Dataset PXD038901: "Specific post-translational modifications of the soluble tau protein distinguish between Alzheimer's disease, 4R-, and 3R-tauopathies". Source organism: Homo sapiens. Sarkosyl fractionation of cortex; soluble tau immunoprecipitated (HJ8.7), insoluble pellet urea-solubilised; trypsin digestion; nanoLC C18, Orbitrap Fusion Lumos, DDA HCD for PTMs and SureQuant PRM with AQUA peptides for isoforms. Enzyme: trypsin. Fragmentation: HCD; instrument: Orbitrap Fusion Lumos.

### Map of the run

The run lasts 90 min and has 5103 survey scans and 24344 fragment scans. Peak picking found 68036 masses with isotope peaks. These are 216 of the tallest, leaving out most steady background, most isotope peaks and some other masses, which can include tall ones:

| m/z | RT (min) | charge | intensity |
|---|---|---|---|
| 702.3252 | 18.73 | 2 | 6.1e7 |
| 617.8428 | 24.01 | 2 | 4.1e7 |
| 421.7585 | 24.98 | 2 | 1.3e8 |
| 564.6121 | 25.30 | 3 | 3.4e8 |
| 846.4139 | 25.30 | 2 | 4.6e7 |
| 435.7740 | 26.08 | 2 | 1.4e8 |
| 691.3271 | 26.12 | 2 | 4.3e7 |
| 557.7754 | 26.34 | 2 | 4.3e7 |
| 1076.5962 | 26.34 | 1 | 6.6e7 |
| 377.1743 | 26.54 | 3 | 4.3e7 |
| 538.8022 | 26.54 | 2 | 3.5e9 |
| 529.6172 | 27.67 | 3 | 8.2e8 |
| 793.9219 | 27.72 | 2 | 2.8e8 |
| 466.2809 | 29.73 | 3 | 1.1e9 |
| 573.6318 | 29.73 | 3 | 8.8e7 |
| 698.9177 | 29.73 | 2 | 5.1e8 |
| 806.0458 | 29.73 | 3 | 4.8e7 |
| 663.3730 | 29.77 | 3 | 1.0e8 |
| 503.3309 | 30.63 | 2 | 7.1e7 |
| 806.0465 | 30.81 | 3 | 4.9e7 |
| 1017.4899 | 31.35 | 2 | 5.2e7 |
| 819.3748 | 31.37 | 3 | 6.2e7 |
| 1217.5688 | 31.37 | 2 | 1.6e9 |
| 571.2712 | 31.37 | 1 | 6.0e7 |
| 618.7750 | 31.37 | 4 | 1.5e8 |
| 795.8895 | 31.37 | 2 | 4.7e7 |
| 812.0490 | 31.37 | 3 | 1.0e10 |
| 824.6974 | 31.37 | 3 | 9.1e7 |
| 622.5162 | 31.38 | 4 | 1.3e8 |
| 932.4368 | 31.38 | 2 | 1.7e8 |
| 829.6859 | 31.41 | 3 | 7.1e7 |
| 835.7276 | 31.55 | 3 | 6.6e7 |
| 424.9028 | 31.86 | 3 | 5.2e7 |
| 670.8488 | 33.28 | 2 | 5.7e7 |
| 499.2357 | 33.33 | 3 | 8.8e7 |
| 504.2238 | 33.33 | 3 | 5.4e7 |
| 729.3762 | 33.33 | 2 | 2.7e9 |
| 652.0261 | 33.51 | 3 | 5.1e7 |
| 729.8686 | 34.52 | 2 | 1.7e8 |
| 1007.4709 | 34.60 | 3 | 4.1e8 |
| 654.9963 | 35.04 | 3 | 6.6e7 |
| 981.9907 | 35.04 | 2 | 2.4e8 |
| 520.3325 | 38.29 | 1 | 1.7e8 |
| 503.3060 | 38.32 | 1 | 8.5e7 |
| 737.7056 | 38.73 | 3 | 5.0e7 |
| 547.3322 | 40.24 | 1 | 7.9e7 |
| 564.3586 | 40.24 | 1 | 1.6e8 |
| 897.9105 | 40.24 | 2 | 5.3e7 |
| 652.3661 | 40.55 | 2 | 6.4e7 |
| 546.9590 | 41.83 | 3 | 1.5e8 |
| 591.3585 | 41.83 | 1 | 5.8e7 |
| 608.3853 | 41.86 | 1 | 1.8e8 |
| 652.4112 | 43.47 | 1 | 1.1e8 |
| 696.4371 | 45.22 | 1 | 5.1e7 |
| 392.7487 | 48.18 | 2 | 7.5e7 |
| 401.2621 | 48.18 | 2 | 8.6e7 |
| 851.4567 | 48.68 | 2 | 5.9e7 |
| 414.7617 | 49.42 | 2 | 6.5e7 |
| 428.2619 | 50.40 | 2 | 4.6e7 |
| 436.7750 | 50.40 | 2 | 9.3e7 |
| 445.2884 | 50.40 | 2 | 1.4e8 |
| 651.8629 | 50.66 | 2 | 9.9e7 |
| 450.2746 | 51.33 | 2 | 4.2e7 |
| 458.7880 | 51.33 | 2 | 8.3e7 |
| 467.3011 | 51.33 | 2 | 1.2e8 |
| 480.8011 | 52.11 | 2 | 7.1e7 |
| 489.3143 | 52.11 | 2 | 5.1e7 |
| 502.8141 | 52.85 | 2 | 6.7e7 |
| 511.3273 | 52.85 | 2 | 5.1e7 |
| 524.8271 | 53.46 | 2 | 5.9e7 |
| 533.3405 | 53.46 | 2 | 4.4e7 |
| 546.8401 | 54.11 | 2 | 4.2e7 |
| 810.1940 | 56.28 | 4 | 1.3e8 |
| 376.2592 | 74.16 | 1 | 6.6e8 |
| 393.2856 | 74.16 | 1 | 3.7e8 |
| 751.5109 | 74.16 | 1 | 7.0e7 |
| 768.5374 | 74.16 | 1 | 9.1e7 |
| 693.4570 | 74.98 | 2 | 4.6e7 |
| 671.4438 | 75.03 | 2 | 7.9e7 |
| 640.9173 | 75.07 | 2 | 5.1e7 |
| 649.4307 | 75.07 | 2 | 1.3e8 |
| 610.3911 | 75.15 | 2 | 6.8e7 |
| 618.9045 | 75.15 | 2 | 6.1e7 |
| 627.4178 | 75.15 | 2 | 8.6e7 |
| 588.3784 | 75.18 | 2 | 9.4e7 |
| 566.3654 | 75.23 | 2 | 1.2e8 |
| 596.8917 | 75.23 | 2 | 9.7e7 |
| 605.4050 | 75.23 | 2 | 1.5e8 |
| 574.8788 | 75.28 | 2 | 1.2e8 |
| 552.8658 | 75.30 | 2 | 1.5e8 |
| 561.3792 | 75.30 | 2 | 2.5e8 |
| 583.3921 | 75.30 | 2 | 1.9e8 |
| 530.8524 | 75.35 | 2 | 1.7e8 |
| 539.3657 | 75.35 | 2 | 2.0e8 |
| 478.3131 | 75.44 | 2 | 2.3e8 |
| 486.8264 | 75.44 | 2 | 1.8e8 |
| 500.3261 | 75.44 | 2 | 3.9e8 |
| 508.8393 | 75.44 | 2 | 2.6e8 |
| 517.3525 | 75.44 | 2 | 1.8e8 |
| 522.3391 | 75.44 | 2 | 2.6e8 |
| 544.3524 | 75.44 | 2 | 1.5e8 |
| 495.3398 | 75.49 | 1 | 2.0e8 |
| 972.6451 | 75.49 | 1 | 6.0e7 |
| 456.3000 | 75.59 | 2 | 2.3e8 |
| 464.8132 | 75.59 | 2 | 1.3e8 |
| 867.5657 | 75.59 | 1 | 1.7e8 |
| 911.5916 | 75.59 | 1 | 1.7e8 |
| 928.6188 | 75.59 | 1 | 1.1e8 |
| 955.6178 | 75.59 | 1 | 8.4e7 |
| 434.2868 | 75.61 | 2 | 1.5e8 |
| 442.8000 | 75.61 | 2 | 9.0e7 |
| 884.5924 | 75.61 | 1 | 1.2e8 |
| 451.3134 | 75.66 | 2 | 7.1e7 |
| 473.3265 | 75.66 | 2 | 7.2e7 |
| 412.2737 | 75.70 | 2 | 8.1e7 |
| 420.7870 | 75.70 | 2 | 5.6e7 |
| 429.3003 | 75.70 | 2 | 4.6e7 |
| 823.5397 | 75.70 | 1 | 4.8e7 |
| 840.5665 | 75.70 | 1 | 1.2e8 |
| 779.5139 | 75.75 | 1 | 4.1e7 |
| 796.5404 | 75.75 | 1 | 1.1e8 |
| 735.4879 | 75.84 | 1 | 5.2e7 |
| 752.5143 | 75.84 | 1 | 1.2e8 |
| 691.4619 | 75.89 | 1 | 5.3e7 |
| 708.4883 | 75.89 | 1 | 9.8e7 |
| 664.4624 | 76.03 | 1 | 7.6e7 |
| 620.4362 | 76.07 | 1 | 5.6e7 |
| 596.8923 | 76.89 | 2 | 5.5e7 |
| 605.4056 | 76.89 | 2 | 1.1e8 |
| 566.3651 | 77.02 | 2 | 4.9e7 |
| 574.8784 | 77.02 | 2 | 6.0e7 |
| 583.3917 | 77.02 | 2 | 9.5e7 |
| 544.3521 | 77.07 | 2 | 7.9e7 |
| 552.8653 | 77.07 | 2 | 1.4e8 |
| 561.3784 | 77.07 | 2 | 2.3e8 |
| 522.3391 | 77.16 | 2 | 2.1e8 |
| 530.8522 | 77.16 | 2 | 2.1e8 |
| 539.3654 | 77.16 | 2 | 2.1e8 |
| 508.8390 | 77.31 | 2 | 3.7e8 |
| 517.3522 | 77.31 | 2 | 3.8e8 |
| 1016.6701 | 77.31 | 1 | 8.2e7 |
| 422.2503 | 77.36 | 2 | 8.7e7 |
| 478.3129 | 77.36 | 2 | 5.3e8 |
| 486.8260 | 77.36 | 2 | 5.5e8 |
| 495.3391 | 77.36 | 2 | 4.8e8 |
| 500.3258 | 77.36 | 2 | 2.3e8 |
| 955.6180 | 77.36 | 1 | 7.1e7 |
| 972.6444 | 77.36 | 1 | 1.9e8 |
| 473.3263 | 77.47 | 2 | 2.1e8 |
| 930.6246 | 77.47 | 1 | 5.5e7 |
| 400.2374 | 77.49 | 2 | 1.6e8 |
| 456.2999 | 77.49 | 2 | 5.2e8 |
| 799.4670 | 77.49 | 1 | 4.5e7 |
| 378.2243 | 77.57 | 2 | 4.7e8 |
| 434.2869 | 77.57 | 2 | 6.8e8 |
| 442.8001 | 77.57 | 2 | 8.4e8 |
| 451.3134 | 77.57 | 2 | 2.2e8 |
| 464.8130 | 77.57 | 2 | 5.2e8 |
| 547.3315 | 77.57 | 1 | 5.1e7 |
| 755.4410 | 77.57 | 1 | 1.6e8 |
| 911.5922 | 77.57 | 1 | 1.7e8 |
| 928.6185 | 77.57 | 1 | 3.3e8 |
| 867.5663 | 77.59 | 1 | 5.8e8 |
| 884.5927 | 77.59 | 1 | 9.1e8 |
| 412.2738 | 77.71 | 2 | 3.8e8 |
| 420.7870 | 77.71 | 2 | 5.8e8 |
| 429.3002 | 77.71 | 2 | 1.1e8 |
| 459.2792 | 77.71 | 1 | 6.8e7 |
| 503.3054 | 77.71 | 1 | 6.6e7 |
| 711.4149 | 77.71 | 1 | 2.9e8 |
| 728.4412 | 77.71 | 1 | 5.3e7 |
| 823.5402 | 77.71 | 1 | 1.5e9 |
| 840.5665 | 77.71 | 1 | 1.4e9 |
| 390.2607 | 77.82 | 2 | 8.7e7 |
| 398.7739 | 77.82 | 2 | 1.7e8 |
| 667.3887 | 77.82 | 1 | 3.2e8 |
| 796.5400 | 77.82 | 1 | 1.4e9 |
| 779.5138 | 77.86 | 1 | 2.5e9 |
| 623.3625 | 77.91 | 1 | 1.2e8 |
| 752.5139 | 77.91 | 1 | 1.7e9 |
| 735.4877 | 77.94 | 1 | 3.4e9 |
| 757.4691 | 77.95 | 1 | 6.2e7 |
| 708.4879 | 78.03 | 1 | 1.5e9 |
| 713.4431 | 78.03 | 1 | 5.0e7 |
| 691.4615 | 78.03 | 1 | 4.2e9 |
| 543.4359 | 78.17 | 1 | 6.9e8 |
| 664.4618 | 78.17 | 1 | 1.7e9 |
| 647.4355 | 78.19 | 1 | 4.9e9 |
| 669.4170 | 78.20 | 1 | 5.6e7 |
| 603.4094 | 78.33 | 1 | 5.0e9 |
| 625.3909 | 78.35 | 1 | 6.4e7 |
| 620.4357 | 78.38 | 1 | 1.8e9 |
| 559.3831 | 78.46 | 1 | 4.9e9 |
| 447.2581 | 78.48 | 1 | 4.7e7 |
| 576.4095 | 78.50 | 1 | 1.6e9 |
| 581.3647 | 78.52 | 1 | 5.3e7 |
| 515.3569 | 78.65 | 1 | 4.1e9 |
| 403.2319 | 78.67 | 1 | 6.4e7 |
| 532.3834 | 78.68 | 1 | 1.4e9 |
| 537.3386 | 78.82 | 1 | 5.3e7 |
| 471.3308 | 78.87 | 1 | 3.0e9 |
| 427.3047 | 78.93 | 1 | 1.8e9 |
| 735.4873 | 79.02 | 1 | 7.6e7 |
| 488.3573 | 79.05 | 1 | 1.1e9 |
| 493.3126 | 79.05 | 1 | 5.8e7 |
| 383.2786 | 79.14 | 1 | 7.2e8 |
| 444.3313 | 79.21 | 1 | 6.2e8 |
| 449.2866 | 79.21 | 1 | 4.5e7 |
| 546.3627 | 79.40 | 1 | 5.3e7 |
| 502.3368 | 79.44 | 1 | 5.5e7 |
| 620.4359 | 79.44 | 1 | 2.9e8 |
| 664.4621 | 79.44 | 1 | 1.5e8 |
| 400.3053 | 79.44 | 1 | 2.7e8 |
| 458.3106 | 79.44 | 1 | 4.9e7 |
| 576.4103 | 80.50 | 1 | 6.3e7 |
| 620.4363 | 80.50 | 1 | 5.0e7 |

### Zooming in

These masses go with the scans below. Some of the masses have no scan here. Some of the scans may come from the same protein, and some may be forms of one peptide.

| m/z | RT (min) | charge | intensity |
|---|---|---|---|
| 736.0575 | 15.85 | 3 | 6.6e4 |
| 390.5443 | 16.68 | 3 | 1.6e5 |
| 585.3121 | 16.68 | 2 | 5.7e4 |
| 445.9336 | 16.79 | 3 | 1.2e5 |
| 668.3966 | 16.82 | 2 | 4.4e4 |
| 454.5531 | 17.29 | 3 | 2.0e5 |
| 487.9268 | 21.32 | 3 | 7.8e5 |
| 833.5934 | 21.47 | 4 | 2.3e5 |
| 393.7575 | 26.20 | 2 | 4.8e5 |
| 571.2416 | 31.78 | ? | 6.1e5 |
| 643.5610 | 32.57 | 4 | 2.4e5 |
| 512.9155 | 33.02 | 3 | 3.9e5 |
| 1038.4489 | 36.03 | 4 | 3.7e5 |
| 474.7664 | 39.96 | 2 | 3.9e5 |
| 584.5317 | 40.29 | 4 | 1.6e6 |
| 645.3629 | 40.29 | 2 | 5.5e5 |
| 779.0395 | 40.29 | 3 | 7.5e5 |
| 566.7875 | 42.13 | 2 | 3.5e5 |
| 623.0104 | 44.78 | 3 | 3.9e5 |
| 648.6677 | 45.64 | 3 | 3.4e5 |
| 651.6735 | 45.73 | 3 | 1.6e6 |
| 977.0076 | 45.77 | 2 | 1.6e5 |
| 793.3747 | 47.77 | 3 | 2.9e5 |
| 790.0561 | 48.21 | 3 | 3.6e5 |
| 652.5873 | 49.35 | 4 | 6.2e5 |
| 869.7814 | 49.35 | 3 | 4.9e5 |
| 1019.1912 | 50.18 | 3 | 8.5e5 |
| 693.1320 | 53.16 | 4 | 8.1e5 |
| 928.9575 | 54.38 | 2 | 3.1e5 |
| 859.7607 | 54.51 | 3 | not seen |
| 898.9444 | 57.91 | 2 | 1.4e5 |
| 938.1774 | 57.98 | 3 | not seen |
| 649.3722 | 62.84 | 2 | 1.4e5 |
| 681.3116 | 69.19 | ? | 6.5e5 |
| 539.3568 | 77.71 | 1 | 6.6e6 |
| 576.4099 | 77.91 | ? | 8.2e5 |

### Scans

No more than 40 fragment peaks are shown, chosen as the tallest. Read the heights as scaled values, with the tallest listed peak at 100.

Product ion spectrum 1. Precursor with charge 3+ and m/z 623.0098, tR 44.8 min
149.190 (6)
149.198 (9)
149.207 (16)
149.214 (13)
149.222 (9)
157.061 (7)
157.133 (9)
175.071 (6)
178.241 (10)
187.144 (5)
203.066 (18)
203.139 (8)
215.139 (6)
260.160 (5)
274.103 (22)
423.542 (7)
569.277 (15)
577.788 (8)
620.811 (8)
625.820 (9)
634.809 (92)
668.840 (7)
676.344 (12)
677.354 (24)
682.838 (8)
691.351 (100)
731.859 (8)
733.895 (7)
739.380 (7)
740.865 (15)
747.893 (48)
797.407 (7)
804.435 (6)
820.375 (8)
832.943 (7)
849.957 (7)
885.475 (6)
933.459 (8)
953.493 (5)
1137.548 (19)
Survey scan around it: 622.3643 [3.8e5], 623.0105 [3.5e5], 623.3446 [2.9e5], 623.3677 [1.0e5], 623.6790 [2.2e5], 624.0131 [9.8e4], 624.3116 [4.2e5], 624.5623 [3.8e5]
Top hit: FRGHLDNISNNLLIGAI
Confidence: very likely
Peak annotations:
mz,ion
691.35,b12^2+
634.81,b11^2+
747.89,b13^2+
1137.55,b10-17
569.28,b10-17^2+
577.79,b10^2+
682.84,b12-17^2+
203.14,y2
739.38,b13-17^2+
832.94,b15^2+
804.44,b14^2+
260.16,y3
953.49,b8

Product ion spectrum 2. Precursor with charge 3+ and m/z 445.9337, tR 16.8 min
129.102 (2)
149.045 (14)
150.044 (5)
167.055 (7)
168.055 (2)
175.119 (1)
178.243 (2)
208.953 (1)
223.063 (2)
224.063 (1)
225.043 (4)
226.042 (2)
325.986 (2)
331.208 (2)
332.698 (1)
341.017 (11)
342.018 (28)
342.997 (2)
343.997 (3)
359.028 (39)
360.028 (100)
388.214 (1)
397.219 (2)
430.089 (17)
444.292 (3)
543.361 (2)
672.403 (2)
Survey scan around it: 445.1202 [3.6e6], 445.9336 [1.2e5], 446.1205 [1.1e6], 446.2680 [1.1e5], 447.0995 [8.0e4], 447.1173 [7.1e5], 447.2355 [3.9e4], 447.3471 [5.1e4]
Top hit: LRHEKEVLGVR
Confidence: very likely
Peak annotations:
mz,ion
444.29,y4
543.36,y5
331.21,y3
672.40,y6
397.22,b6^2+
332.70,b5^2+
388.21,b6-18^2+
175.12,y1

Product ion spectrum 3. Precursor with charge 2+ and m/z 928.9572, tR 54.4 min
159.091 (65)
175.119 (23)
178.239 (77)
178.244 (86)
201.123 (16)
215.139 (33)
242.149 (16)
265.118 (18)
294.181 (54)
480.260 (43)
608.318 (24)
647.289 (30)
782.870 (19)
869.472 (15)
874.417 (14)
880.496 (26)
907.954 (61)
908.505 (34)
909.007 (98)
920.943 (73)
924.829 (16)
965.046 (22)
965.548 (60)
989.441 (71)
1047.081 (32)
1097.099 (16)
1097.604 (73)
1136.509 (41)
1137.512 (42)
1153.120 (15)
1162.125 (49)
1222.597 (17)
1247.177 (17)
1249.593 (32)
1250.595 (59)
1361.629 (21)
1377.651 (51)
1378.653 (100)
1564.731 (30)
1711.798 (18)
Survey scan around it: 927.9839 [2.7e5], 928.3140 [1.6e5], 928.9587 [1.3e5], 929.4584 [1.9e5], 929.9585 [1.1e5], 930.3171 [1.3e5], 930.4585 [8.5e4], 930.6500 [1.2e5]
Top hit: [+43.0058]-GRFQDNLDFIQWFK
Confidence: long shot
Peak annotations:
mz,ion
989.44,b8
159.09,immonium W
294.18,y2
1377.65,b11
480.26,y3
1137.51,b9 M+1
1136.51,b9
1249.59,b10
647.29,b5
608.32,y4
874.42,b7

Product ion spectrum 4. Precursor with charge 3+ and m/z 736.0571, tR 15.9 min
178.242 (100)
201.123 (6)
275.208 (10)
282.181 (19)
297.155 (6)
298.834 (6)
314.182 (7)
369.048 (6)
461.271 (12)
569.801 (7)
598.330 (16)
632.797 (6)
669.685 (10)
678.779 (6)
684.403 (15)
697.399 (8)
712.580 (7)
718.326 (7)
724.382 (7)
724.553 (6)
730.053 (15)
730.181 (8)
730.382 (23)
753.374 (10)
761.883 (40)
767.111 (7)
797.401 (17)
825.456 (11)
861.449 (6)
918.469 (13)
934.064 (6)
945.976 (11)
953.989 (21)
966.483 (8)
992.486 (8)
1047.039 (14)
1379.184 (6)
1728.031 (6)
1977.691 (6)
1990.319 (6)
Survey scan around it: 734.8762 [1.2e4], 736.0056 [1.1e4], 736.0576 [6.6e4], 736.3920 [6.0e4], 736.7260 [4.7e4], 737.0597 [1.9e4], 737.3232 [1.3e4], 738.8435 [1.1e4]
Top hit: LSVANKAPGTEGQQQVHGEKK
Confidence: near certain
Peak annotations:
mz,ion
761.88,y14^2+
730.38,p-17^3+
953.99,y18^2+
282.18,b3-18
797.40,y15^2+
598.33,y5
684.40,b7
730.05,p-18^3+
1047.04,y20^2+
918.47,y17^2+
461.27,y4
825.46,y7
753.37,y14-17^2+
275.21,y2
966.48,b19^2+
697.40,y6
569.80,y10^2+
314.18,internal ANK
201.12,b2
861.45,y16^2+

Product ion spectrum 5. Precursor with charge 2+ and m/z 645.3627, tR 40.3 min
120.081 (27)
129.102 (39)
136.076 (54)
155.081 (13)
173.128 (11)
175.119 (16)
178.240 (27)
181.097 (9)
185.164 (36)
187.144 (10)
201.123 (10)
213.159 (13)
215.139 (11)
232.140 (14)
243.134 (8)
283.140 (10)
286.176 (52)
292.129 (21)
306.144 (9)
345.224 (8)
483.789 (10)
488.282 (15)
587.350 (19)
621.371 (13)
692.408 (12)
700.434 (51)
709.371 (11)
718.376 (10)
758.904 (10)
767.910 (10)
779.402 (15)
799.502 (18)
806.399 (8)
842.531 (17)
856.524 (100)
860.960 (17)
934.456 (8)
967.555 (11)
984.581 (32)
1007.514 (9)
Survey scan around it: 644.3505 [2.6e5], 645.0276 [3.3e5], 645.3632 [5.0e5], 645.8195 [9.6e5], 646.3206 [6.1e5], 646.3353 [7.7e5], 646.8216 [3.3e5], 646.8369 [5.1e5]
Top hit: AAYQGVLVELAR
Confidence: near certain
Peak annotations:
mz,ion
856.52,y8
136.08,immonium Y
700.43,y6
185.16,internal VL-28
984.58,y9
292.13,internal YQ
587.35,y5
799.50,y7
175.12,y1
488.28,y4
213.16,internal VL
967.56,y9-17
215.14,internal EL-28
483.79,y9-18^2+
306.14,b3
243.13,internal EL

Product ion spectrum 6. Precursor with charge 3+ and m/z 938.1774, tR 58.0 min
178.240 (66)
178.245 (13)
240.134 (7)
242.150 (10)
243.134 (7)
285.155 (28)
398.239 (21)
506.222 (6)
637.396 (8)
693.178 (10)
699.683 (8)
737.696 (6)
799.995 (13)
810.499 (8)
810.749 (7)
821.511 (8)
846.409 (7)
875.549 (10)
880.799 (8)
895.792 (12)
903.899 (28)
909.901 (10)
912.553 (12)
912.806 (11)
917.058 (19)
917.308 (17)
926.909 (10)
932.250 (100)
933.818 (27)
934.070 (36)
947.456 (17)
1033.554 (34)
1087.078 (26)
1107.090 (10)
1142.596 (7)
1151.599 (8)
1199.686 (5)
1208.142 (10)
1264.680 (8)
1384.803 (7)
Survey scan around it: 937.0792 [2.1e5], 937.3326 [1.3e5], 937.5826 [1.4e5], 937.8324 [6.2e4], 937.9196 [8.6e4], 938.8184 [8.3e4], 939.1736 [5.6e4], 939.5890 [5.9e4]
Top hit: [+43.0058]-LQLLEPFDKWDGKDLEDLQILIK
Confidence: long shot
Peak annotations:
mz,ion
285.16,b2
1087.08,y18^2+
398.24,b3
1208.14,y20^2+
1264.68,y21^2+
1151.60,y19^2+
1142.60,y19-18^2+
1384.80,y12
1199.69,y10

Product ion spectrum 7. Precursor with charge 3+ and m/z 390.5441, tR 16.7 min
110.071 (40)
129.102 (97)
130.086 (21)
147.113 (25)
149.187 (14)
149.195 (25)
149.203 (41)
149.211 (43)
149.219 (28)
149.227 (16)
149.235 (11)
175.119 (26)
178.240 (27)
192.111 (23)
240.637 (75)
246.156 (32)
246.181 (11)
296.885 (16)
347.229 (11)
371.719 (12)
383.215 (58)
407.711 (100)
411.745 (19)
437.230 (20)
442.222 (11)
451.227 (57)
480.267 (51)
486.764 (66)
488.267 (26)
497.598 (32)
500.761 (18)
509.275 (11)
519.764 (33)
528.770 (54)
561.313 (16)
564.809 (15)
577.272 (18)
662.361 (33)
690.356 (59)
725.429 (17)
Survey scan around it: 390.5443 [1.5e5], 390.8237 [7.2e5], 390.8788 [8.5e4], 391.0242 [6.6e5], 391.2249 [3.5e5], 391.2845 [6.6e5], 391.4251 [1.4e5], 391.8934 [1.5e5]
Top hit: IGRFSEPHAR
Confidence: near certain
Peak annotations:
mz,ion
240.64,y4^2+
690.36,b6
383.22,y3
528.77,y9^2+
480.27,y4
110.07,immonium H
519.76,y9-18^2+
662.36,a6
246.16,y2
175.12,y1
192.11,y3^2+
561.31,b5

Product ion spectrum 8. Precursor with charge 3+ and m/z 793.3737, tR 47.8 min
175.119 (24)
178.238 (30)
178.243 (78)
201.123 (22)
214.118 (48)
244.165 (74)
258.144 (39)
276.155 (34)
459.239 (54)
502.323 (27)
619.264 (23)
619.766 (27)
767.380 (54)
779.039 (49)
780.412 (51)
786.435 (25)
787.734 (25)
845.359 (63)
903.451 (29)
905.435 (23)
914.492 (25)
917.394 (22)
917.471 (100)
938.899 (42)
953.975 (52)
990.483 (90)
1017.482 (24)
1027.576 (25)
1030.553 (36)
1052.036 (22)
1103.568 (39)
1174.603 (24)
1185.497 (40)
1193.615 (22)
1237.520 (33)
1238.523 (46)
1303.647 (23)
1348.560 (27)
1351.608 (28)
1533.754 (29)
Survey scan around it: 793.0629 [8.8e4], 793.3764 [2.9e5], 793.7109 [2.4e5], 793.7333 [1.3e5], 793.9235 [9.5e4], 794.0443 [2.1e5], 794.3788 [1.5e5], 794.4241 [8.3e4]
Top hit: [+43.0058]-VAMSHFEPNEYIHYDLLEK
Confidence: likely
Peak annotations:
mz,ion
917.47,y7
845.36,b7
459.24,y7^2+
767.38,y12^2+
780.41,y6
214.12,b2
938.90,b15^2+
1185.50,b10
258.14,y2-18
1030.55,y8
276.16,y2
1533.75,y12
1348.56,b11
502.32,y4
1017.48,y16^2+
905.44,y14^2+
1193.62,y9

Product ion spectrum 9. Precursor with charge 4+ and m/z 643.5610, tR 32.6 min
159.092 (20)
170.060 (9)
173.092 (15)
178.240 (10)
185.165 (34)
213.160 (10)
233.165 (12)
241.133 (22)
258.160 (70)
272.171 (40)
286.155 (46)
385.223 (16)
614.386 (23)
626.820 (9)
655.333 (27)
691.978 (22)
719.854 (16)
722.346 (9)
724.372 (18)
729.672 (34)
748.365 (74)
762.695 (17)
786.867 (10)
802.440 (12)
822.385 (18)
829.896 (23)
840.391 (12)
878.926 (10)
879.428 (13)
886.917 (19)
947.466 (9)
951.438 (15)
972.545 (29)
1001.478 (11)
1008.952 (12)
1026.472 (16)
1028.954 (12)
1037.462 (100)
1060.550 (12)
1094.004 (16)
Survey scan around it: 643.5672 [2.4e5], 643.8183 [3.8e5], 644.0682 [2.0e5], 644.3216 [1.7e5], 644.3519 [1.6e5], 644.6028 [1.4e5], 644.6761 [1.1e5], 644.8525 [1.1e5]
Top hit: WVVIGDENYGEGSSREHAALEPR
Confidence: near certain
Peak annotations:
mz,ion
1037.46,y19^2+
748.37,y14^2+
258.16,a2
286.16,b2
272.17,y2
185.17,internal VI-28
729.67,y20^3+
655.33,y12^2+
829.90,y15^2+
691.98,y19^3+
159.09,immonium W
886.92,y16^2+
762.70,y21^3+
385.22,b3
1094.00,y20^2+
719.85,y13^2+
951.44,y17^2+
1028.95,y19-17^2+
1008.95,y18^2+
213.16,internal VI
626.82,y11^2+

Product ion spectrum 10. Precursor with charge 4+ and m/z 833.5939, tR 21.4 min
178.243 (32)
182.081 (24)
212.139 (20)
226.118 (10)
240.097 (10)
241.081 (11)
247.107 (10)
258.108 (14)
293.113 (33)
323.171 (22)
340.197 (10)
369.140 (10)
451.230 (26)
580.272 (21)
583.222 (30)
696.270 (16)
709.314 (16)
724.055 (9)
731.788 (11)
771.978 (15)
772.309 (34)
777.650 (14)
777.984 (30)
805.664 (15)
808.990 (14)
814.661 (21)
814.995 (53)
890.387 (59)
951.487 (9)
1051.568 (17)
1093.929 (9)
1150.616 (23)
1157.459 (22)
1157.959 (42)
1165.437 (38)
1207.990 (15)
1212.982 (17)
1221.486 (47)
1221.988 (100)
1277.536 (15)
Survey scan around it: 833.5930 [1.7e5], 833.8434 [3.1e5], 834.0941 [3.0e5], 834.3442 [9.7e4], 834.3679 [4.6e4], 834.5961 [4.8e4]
Top hit: SEEHEGHTEEPEAEEQAHEQQPPQQEEY
Confidence: toss-up
Peak annotations:
mz,ion
1221.99,b21^2+ M+1
890.39,y7
815.00,b21^3+ M+1
1221.49,b21^2+
1157.96,b20^2+ M+1
1165.44,b10
772.31,b20^3+ M+1
293.11,y2-18
583.22,b10^2+
451.23,internal QQPP
182.08,y1
323.17,internal QPP
1157.46,b20^2+
580.27,internal PPQQE
814.66,b21^3+
1212.98,b21-17^2+
709.31,internal PPQQEE
771.98,b20^3+
731.79,b13^2+

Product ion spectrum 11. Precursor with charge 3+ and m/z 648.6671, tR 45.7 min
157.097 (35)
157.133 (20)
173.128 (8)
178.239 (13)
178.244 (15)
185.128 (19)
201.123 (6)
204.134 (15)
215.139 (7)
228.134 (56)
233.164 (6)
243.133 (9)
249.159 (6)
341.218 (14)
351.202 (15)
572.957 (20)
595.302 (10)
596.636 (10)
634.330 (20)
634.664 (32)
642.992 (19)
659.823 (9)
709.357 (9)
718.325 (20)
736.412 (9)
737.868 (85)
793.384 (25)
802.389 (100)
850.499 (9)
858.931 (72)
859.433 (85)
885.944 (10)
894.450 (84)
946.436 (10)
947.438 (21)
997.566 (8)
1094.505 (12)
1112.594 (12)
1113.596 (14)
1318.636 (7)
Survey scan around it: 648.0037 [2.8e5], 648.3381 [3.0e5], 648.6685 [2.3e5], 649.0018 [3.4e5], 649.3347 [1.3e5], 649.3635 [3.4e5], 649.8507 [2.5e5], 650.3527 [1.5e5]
Top hit: [+43.0058]-LALEGVEKERDFYFGK
Confidence: very likely
Peak annotations:
mz,ion
802.39,y13^2+
859.43,y14^2+ M+1
737.87,y12^2+
894.45,y15^2+
858.93,y14^2+
228.13,b2
157.10,b1
793.38,y13-18^2+
157.13,internal AL-28
572.96,y14^3+
185.13,internal AL
642.99,p-17^3+
204.13,y2
351.20,y3
341.22,b3
595.30,y9^2+
885.94,y15-17^2+
596.64,y15^3+
659.82,y10^2+
243.13,internal LE
709.36,y11^2+
215.14,internal LE-28
1318.64,y10

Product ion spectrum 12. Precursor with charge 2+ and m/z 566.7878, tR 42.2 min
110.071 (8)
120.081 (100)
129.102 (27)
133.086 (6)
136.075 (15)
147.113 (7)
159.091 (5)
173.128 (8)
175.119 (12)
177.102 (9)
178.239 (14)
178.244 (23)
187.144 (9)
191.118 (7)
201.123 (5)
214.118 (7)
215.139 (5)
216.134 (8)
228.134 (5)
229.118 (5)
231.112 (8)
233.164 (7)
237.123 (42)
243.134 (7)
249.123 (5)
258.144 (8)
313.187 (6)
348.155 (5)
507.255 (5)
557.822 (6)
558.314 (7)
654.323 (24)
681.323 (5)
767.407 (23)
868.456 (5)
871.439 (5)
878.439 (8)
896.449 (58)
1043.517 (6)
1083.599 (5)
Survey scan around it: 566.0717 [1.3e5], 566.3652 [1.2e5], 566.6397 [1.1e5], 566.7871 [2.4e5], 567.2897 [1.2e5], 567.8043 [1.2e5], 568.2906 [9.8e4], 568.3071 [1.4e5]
Top hit: SKGYAFIEFA
Confidence: near certain
Peak annotations:
mz,ion
120.08,immonium F
896.45,b8
237.12,y2
654.32,b6
767.41,b7
136.08,immonium Y
878.44,b8-18
216.13,b2
243.13,internal IE
1043.52,b9
215.14,internal IE-28
348.16,y3-18
868.46,a8
507.26,b5

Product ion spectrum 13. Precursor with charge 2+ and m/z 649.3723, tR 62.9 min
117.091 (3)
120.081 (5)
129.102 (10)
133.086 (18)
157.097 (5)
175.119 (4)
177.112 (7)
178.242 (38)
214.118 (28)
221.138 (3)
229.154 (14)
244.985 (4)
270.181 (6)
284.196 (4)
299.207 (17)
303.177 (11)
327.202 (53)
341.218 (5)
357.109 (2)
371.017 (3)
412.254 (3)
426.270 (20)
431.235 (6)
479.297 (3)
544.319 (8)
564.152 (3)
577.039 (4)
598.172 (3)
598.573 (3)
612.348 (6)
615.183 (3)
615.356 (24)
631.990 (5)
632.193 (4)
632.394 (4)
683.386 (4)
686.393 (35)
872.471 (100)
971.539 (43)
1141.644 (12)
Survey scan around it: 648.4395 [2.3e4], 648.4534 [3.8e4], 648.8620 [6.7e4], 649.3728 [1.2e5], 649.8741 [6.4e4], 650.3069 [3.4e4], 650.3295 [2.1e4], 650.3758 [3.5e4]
Top hit: [+43.0058]-LGLVWAALQGAR
Confidence: very likely
Peak annotations:
mz,ion
872.47,y8
327.20,b3
971.54,y9
686.39,y7
214.12,b2
615.36,y6
426.27,b4
299.21,a3
1141.64,y11
303.18,y3
129.10,a1
544.32,y5
270.18,internal GLV
612.35,b5
431.24,y4
157.10,b1
683.39,b6
175.12,y1

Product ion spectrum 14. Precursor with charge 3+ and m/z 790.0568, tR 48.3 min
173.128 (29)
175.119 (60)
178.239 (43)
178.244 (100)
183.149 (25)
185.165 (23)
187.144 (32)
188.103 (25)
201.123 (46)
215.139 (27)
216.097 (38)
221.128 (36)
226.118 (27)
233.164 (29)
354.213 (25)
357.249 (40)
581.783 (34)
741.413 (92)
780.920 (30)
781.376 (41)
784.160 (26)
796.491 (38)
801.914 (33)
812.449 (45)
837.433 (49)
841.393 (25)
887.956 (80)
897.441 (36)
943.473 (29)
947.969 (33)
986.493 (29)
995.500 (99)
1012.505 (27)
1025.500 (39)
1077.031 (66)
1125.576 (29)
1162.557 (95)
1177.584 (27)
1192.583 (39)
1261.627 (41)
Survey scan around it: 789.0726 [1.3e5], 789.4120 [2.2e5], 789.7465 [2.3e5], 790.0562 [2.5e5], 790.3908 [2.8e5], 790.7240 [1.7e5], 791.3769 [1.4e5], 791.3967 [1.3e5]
Top hit: NTYSQTALDIVHQFTTSQASR
Confidence: near certain
Peak annotations:
mz,ion
995.50,y18^2+
1162.56,y10
887.96,y16^2+
1077.03,y19^2+
175.12,y1
837.43,y15^2+
1261.63,y11
1025.50,y9
216.10,b2
897.44,y8
581.78,y10^2+
801.91,y14^2+
986.49,y18-18^2+
943.47,y17-17^2+
188.10,a2

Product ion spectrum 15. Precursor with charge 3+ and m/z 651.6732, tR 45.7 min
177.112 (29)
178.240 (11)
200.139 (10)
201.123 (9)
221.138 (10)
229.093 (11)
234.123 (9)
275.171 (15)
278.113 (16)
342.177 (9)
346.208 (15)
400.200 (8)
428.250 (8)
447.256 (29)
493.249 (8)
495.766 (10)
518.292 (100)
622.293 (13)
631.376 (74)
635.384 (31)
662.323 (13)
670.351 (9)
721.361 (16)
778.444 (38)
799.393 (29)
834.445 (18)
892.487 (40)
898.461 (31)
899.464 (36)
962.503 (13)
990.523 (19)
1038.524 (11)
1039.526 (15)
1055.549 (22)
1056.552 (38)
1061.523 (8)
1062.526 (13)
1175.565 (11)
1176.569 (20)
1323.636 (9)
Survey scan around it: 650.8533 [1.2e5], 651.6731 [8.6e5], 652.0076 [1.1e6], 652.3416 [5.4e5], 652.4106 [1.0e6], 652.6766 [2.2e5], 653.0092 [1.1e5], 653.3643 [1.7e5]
Top hit: AKDINQEVYNFLATAGAK
Confidence: near certain
Peak annotations:
mz,ion
518.29,y6
631.38,y7
892.49,y9
778.44,y8
899.46,b8 M+1
898.46,b8
447.26,y5
799.39,b7
1055.55,y10
278.11,internal YN
275.17,y3
346.21,y4
1175.57,b10
1038.52,y10-17
200.14,b2
670.35,b6
201.12,y2-17
428.25,b4
1061.52,b9
400.20,b7^2+

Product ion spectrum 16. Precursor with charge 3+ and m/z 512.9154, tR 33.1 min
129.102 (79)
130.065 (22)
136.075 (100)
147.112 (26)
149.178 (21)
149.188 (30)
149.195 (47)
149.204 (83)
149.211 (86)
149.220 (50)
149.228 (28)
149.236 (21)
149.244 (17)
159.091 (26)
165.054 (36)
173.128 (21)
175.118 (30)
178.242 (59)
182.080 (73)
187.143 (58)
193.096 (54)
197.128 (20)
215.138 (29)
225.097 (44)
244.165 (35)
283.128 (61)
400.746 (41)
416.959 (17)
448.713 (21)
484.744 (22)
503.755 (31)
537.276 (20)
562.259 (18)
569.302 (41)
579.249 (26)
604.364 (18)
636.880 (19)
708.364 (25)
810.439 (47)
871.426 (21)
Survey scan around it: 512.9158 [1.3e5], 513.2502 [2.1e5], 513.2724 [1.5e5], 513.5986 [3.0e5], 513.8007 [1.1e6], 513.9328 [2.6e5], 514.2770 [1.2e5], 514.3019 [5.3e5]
Top hit: SHDASVKEWTITY
Confidence: likely
Peak annotations:
mz,ion
136.08,immonium Y
182.08,y1
283.13,y2
225.10,b2
159.09,immonium W
579.25,b6-18
562.26,b10-18^2+

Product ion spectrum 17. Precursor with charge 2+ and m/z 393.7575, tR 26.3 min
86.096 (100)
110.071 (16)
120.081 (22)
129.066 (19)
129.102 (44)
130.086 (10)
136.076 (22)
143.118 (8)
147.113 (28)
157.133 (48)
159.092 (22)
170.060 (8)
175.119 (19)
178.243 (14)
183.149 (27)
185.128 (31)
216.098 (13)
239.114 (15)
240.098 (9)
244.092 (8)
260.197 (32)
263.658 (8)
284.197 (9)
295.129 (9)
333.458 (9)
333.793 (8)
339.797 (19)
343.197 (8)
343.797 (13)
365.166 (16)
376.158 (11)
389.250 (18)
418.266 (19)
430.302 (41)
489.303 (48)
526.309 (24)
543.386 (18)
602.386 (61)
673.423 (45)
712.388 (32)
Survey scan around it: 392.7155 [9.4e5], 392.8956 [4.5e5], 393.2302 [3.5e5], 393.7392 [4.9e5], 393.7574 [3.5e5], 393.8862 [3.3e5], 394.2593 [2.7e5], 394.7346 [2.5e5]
Top hit: LAIAGTLK
Confidence: near certain
Peak annotations:
mz,ion
86.10,immonium L/I
602.39,y6
157.13,a2
489.30,y5
673.42,y7
129.10,y1-18
260.20,y2
185.13,b2
147.11,y1
418.27,y4
129.07,internal AG
130.09,y1-17
343.20,internal IAGT

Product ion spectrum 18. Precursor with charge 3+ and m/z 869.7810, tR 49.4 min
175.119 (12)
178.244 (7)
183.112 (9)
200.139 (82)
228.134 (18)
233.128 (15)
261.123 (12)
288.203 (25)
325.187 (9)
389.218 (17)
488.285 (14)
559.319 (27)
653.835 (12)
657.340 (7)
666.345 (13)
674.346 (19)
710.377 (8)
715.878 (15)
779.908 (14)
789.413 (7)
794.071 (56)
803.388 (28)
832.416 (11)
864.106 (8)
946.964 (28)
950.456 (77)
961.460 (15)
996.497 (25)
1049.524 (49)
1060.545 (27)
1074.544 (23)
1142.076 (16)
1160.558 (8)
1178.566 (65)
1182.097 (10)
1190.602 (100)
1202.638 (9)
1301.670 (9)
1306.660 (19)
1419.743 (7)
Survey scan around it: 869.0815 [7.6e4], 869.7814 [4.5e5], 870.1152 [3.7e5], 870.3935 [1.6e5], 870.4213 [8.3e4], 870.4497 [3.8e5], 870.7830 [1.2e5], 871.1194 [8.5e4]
Top hit: NLPYKVTQDELKEVFEDAAEIR
Confidence: near certain
Peak annotations:
mz,ion
1190.60,y20^2+
200.14,a2
950.46,y8
1178.57,y10
794.07,y20^3+
1049.52,y9
803.39,y7
946.96,y16^2+
559.32,y5
996.50,y17^2+
288.20,y2
1306.66,y11
674.35,y6
228.13,b2
389.22,internal PYK
1142.08,y19^2+
233.13,internal PY-28
779.91,b13^2+
488.29,y4
175.12,y1
653.84,y11^2+
261.12,internal PY
832.42,y14^2+
1182.10,y20-17^2+
1301.67,b11
325.19,b3
1160.56,b20^2+
864.11,p-17^3+
710.38,y12^2+
1419.74,y12

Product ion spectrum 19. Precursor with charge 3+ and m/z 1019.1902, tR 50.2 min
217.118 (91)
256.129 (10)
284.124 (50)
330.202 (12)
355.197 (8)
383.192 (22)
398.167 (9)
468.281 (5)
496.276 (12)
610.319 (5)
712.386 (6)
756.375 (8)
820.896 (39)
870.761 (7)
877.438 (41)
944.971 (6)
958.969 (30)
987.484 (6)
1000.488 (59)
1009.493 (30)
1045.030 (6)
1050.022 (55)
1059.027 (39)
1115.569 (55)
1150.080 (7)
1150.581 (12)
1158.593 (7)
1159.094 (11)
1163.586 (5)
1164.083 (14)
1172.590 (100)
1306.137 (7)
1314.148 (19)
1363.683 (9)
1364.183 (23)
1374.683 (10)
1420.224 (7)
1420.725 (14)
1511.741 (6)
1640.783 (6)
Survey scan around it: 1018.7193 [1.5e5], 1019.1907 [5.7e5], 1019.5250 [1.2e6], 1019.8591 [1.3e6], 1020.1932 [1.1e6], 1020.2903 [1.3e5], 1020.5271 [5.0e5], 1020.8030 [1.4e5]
Top hit: no peptide assigned

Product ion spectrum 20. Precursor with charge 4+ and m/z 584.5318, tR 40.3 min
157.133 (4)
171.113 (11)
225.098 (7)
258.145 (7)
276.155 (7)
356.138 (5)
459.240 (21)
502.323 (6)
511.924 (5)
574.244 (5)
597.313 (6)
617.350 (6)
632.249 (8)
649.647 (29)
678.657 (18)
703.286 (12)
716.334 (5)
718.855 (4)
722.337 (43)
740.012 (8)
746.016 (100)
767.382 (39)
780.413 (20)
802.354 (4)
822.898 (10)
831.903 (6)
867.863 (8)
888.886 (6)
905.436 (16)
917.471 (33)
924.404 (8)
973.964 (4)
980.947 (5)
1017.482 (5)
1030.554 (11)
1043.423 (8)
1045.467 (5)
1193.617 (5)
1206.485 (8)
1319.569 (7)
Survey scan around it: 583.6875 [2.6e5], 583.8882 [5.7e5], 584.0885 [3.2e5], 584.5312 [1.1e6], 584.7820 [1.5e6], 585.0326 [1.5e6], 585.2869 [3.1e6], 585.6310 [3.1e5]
Top hit: VAMSHFEPNEYIHYDLLEK
Confidence: near certain
Peak annotations:
mz,ion
746.02,y18^3+
722.34,y17^3+
767.38,y12^2+
917.47,y7
649.65,y15^3+
459.24,y7^2+
780.41,y6
678.66,y16^3+
905.44,y14^2+
1030.55,y8
171.11,b2
822.90,y13-18^2+
258.15,y2-18
276.16,y2
225.10,internal SH
502.32,y4
831.90,y13^2+
597.31,y9^2+
617.35,y5
356.14,internal MSH
1193.62,y9
511.92,y12^3+
1017.48,y16^2+
802.35,b7
973.96,y15^2+
718.86,y11^2+

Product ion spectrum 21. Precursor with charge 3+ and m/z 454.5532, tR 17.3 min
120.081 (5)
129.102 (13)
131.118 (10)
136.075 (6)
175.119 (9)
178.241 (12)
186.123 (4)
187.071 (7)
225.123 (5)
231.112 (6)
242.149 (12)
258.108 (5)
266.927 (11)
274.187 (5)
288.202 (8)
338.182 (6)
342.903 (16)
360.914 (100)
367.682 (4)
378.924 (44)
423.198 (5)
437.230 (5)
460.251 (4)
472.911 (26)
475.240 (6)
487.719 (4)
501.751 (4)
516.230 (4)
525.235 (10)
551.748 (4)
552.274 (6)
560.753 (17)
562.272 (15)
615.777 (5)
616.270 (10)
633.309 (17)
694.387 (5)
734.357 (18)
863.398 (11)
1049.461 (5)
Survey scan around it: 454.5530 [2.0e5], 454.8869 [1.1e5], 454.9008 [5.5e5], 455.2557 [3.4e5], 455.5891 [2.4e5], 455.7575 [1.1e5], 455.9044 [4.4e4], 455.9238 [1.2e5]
Top hit: LQAGEETASHYR
Confidence: near certain
Peak annotations:
mz,ion
734.36,y6
560.75,y10^2+
633.31,y5
562.27,y4
242.15,b2
863.40,y7
525.24,y9^2+
616.27,y11-17^2+
175.12,y1
338.18,y2
136.08,immonium Y
475.24,y3
615.78,y11-18^2+
423.20,y7-18^2+
1049.46,y9
225.12,b2-17
258.11,internal AGE
516.23,y9-18^2+
487.72,y8-18^2+
551.75,y10-18^2+
367.68,y6^2+

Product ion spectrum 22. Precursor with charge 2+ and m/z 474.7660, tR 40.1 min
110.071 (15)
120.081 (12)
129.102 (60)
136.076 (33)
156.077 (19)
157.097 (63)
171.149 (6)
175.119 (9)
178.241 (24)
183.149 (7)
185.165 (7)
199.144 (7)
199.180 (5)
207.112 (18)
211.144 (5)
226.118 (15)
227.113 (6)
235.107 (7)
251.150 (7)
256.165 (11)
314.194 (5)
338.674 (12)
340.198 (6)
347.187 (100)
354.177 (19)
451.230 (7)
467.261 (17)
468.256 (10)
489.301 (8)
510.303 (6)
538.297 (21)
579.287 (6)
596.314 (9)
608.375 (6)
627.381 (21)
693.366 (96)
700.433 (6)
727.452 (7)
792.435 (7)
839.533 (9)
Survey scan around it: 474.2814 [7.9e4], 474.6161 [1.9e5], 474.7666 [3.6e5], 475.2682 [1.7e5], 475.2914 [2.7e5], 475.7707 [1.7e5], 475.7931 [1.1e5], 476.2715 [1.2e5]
Top hit: [+43.0058]-LVPQQLAH
Confidence: very likely
Peak annotations:
mz,ion
347.19,y6^2+
693.37,y6
157.10,b1
129.10,a1
538.30,internal PQQLA
354.18,internal PQQ
156.08,y1
467.26,internal PQQL
226.12,y4-17^2+
110.07,immonium H
338.67,y6-17^2+
256.17,b2
468.26,y4
596.31,y5
792.44,y7
451.23,y4-17
227.11,y2
340.20,y3
579.29,y5-17

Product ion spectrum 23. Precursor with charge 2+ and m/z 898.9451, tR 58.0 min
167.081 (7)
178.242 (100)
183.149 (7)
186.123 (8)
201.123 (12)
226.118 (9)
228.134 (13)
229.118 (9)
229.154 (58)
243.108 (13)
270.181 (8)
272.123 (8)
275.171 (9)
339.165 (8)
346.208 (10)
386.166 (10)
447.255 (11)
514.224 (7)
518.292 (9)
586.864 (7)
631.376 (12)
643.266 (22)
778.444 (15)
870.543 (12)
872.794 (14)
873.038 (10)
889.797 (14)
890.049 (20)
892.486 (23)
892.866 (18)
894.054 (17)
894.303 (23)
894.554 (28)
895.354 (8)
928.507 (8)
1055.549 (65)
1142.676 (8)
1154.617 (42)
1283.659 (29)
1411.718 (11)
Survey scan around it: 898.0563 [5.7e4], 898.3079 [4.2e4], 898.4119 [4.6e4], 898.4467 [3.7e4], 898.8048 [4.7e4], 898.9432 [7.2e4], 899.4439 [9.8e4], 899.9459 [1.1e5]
Against scan 15, this peptide measures about 156.12 Da lighter. Shared peaks include scan 15's y3, y4, y5, y6, y7, y8, y9 and y10. Shifted by that mass: that scan's b4 to 272.12 (b2 here), b6 to 514.22 (b4 here), b7 to 643.27 (b5 here).
Top hit: [+43.0058]-DINQEVYNFLATAGAK
Confidence: likely
Peak annotations:
mz,ion
1055.55,y10
1154.62,y11
1283.66,y12
892.49,y9
643.27,b5
778.44,y8
228.13,internal IN
243.11,internal NQ
631.38,y7
201.12,y2-17
447.26,y5
1411.72,y13
386.17,b3
346.21,y4
518.29,y6
275.17,y3
229.12,internal EV
272.12,b2
514.22,b4

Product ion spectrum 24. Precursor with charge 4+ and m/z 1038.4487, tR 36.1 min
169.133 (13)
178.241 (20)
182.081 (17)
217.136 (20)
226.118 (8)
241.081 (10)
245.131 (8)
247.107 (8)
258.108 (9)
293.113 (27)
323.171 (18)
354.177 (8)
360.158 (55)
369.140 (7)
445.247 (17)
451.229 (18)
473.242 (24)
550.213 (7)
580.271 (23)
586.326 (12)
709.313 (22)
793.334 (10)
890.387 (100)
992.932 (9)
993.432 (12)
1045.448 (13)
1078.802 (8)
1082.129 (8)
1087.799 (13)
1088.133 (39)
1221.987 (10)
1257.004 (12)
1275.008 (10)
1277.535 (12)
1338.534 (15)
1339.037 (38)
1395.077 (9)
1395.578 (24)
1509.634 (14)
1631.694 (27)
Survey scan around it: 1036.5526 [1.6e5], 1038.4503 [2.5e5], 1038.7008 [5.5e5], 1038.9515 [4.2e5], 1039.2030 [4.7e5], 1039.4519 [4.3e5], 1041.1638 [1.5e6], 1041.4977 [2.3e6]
Top hit: LMDILYASEEHEGHTEEPEAEEQAHEQQPPQQEEY
Confidence: very likely
Peak annotations:
mz,ion
890.39,y7
360.16,b3
1088.13,b28^3+ M+1
293.11,y2-18
473.24,b4
1395.58,y11-17
580.27,internal PPQQE
709.31,internal PPQQEE
217.14,a2
451.23,internal QQPP
323.17,internal QPP
182.08,y1
445.25,a4
1087.80,b28^3+
993.43,b17^2+ M+1
586.33,b5
793.33,y6
258.11,internal EQ
992.93,b17^2+
226.12,internal QP
245.13,b2
354.18,internal QQP
550.21,y4-18

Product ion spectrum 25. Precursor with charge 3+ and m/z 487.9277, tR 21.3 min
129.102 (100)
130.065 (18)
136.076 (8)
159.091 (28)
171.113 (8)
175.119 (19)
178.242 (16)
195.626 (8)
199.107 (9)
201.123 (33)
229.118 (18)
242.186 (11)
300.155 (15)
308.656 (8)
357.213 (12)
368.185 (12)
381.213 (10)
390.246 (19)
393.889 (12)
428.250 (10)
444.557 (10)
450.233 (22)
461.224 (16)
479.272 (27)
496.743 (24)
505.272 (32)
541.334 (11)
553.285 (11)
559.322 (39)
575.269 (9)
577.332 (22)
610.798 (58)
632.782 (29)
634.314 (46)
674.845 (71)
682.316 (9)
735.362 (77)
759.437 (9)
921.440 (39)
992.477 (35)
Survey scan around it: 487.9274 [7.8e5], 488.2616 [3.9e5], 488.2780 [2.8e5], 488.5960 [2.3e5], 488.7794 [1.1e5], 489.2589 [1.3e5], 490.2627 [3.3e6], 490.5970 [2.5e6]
Top hit: IKDIAWTEDSKR
Confidence: near certain
Peak annotations:
mz,ion
735.36,y6
674.85,y11^2+
610.80,y10^2+
634.31,y5
921.44,y7
992.48,y8
201.12,internal DI-28
505.27,y4
159.09,immonium W
496.74,y8^2+
450.23,y11^3+
175.12,y1
390.25,y3
229.12,internal DI
461.22,y7^2+
300.16,internal DIA
368.19,y6^2+
357.21,b3
242.19,b2
541.33,b5
553.29,y9^2+
428.25,internal KDIA
195.63,y3^2+
308.66,y5-18^2+

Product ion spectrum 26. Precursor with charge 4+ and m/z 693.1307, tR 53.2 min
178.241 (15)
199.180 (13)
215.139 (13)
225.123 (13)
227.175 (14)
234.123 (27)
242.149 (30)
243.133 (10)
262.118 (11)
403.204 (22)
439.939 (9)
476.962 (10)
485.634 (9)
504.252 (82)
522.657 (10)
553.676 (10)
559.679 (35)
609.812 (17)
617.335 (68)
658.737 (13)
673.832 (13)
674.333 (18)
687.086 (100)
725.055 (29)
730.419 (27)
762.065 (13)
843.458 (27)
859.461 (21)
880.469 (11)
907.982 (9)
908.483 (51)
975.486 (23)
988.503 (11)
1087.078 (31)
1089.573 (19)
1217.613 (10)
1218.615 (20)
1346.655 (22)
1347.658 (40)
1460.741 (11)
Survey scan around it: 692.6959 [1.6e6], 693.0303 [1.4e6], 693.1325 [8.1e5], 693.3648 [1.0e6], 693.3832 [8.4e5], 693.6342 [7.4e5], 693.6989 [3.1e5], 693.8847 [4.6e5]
Top hit: LQLLEPFDKWDGKDLEDLQILIK
Confidence: toss-up
Peak annotations:
mz,ion
1087.08,y18^2+
242.15,b2
725.06,y18^3+
843.46,y14^2+
225.12,b2-17
Probably co-isolated: NFSLRLDELEELLTNNR (3+, m/z 692.69): b2 262.12, y3 403.20, y4 504.25, y5 617.34, y6 730.42, y7 859.46, b8 975.49, y8 988.50, b10 1217.61, b11 1346.66

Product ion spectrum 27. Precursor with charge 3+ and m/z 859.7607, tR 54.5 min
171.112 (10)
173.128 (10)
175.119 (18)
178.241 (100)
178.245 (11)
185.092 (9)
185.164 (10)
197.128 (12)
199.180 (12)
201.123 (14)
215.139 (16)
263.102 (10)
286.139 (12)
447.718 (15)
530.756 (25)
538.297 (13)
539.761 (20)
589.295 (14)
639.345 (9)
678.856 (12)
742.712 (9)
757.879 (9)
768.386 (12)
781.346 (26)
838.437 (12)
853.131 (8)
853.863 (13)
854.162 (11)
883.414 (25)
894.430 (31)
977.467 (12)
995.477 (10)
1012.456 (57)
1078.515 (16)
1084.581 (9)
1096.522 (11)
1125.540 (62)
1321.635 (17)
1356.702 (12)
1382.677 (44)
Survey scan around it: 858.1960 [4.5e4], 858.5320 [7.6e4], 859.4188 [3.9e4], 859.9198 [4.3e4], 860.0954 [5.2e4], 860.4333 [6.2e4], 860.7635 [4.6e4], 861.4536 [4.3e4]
Top hit: HNVDDSLLTTVGSLLEDETYTVR
Confidence: near certain
Peak annotations:
mz,ion
1125.54,y9
1012.46,y8
1382.68,y12
894.43,b8
781.35,b7
883.41,y7
539.76,b10-18^2+
175.12,y1
1321.64,b13-18
1078.52,b10-18
215.14,internal LT
447.72,b8^2+
201.12,internal SL
589.30,b11-18^2+
538.30,y4
768.39,y6
977.47,b9-18
197.13,internal LT-18
1096.52,b10
995.48,b9
173.13,internal SL-28
639.35,y5

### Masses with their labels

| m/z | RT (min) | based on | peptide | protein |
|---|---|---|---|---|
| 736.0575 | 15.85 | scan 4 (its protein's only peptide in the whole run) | LSVANKAPGTEGQQQVHGEKK | FAIM2 (rests on one peptide) |
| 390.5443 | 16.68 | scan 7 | IGRFSEPHAR | PRKACB (or a close relative) |
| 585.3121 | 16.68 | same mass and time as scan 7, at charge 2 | IGRFSEPHAR | PRKACB (or a close relative) |
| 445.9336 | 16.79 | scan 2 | LRHEKEVLGVR | GRIPAP1 |
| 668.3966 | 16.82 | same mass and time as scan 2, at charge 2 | LRHEKEVLGVR | GRIPAP1 |
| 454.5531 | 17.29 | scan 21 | LQAGEETASHYR | NCDN |
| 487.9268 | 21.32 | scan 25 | IKDIAWTEDSKR | WDR1 |
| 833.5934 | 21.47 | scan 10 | SEEHEGHTEEPEAEEQAHEQQPPQQEEY (uncertain) | MAPRE2, if the peptide is right |
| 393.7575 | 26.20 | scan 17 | LAIAGTLK | ACO2 |
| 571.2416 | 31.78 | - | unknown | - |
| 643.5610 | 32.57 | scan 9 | WVVIGDENYGEGSSREHAALEPR | ACO2 |
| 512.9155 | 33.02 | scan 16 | SHDASVKEWTITY (uncertain) | WDR1, if the peptide is right |
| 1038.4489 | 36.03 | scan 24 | LMDILYASEEHEGHTEEPEAEEQAHEQQPPQQEEY | MAPRE2 |
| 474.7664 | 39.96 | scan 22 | [+43.0058]-LVPQQLAH | COX5B |
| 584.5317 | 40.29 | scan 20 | VAMSHFEPNEYIHYDLLEK | ACO2 |
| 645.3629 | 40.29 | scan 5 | AAYQGVLVELAR | NCDN |
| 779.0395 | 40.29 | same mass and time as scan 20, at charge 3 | VAMSHFEPNEYIHYDLLEK | ACO2 |
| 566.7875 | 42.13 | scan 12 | SKGYAFIEFA | NCL |
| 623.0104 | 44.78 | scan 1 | FRGHLDNISNNLLIGAI | ACO2 |
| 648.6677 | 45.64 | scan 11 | [+43.0058]-LALEGVEKERDFYFGK | MAPRE2 |
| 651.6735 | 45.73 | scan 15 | AKDINQEVYNFLATAGAK | ACO2 |
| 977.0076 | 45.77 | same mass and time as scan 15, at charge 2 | AKDINQEVYNFLATAGAK | ACO2 |
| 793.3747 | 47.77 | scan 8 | [+43.0058]-VAMSHFEPNEYIHYDLLEK (uncertain) | ACO2, if the peptide is right |
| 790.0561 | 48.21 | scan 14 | NTYSQTALDIVHQFTTSQASR | CASKIN1 |
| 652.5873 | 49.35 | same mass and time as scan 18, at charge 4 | NLPYKVTQDELKEVFEDAAEIR | NCL |
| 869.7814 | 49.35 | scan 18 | NLPYKVTQDELKEVFEDAAEIR | NCL |
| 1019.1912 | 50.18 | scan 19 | unknown | - |
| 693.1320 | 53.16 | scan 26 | LQLLEPFDKWDGKDLEDLQILIK (uncertain) | ACO2, if the peptide is right |
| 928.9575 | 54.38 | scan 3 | [+43.0058]-GRFQDNLDFIQWFK (only a guess) | MAPRE2, if the peptide is right |
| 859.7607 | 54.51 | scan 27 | HNVDDSLLTTVGSLLEDETYTVR | PTPRS |
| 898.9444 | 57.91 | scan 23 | [+43.0058]-DINQEVYNFLATAGAK (uncertain) | ACO2, if the peptide is right |
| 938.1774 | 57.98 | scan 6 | [+43.0058]-LQLLEPFDKWDGKDLEDLQILIK (only a guess) | ACO2, if the peptide is right |
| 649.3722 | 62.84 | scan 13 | [+43.0058]-LGLVWAALQGAR | LAMA5 |
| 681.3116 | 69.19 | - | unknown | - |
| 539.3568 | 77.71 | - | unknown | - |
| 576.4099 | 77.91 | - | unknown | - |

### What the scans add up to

- Scans 1, 9, 15, 17 and 20: 5 peptides of Aconitate hydratase, mitochondrial (ACO2, Q99798). These scans cover residues 32-50, 143-160, 499-506, 606-622 and 657-679 of its 780 residues. Scans 6, 8, 23 and 26 may belong here too.
- Scans 5 and 21: 2 peptides of Neurochondrin (NCDN, Q9UBB6). These scans cover residues 685-696 and 707-718 of its 729 residues.
- Scans 11 and 24: 2 peptides of Microtubule-associated protein RP/EB family member 2 (MAPRE2, Q15555). These scans cover residues 256-271 and 293-327 of its 327 residues. Scans 3 and 10 may belong here too.
- Scans 12 and 18: 2 peptides of Nucleolin (NCL, P19338). These scans cover residues 399-420 and 522-531 of its 710 residues.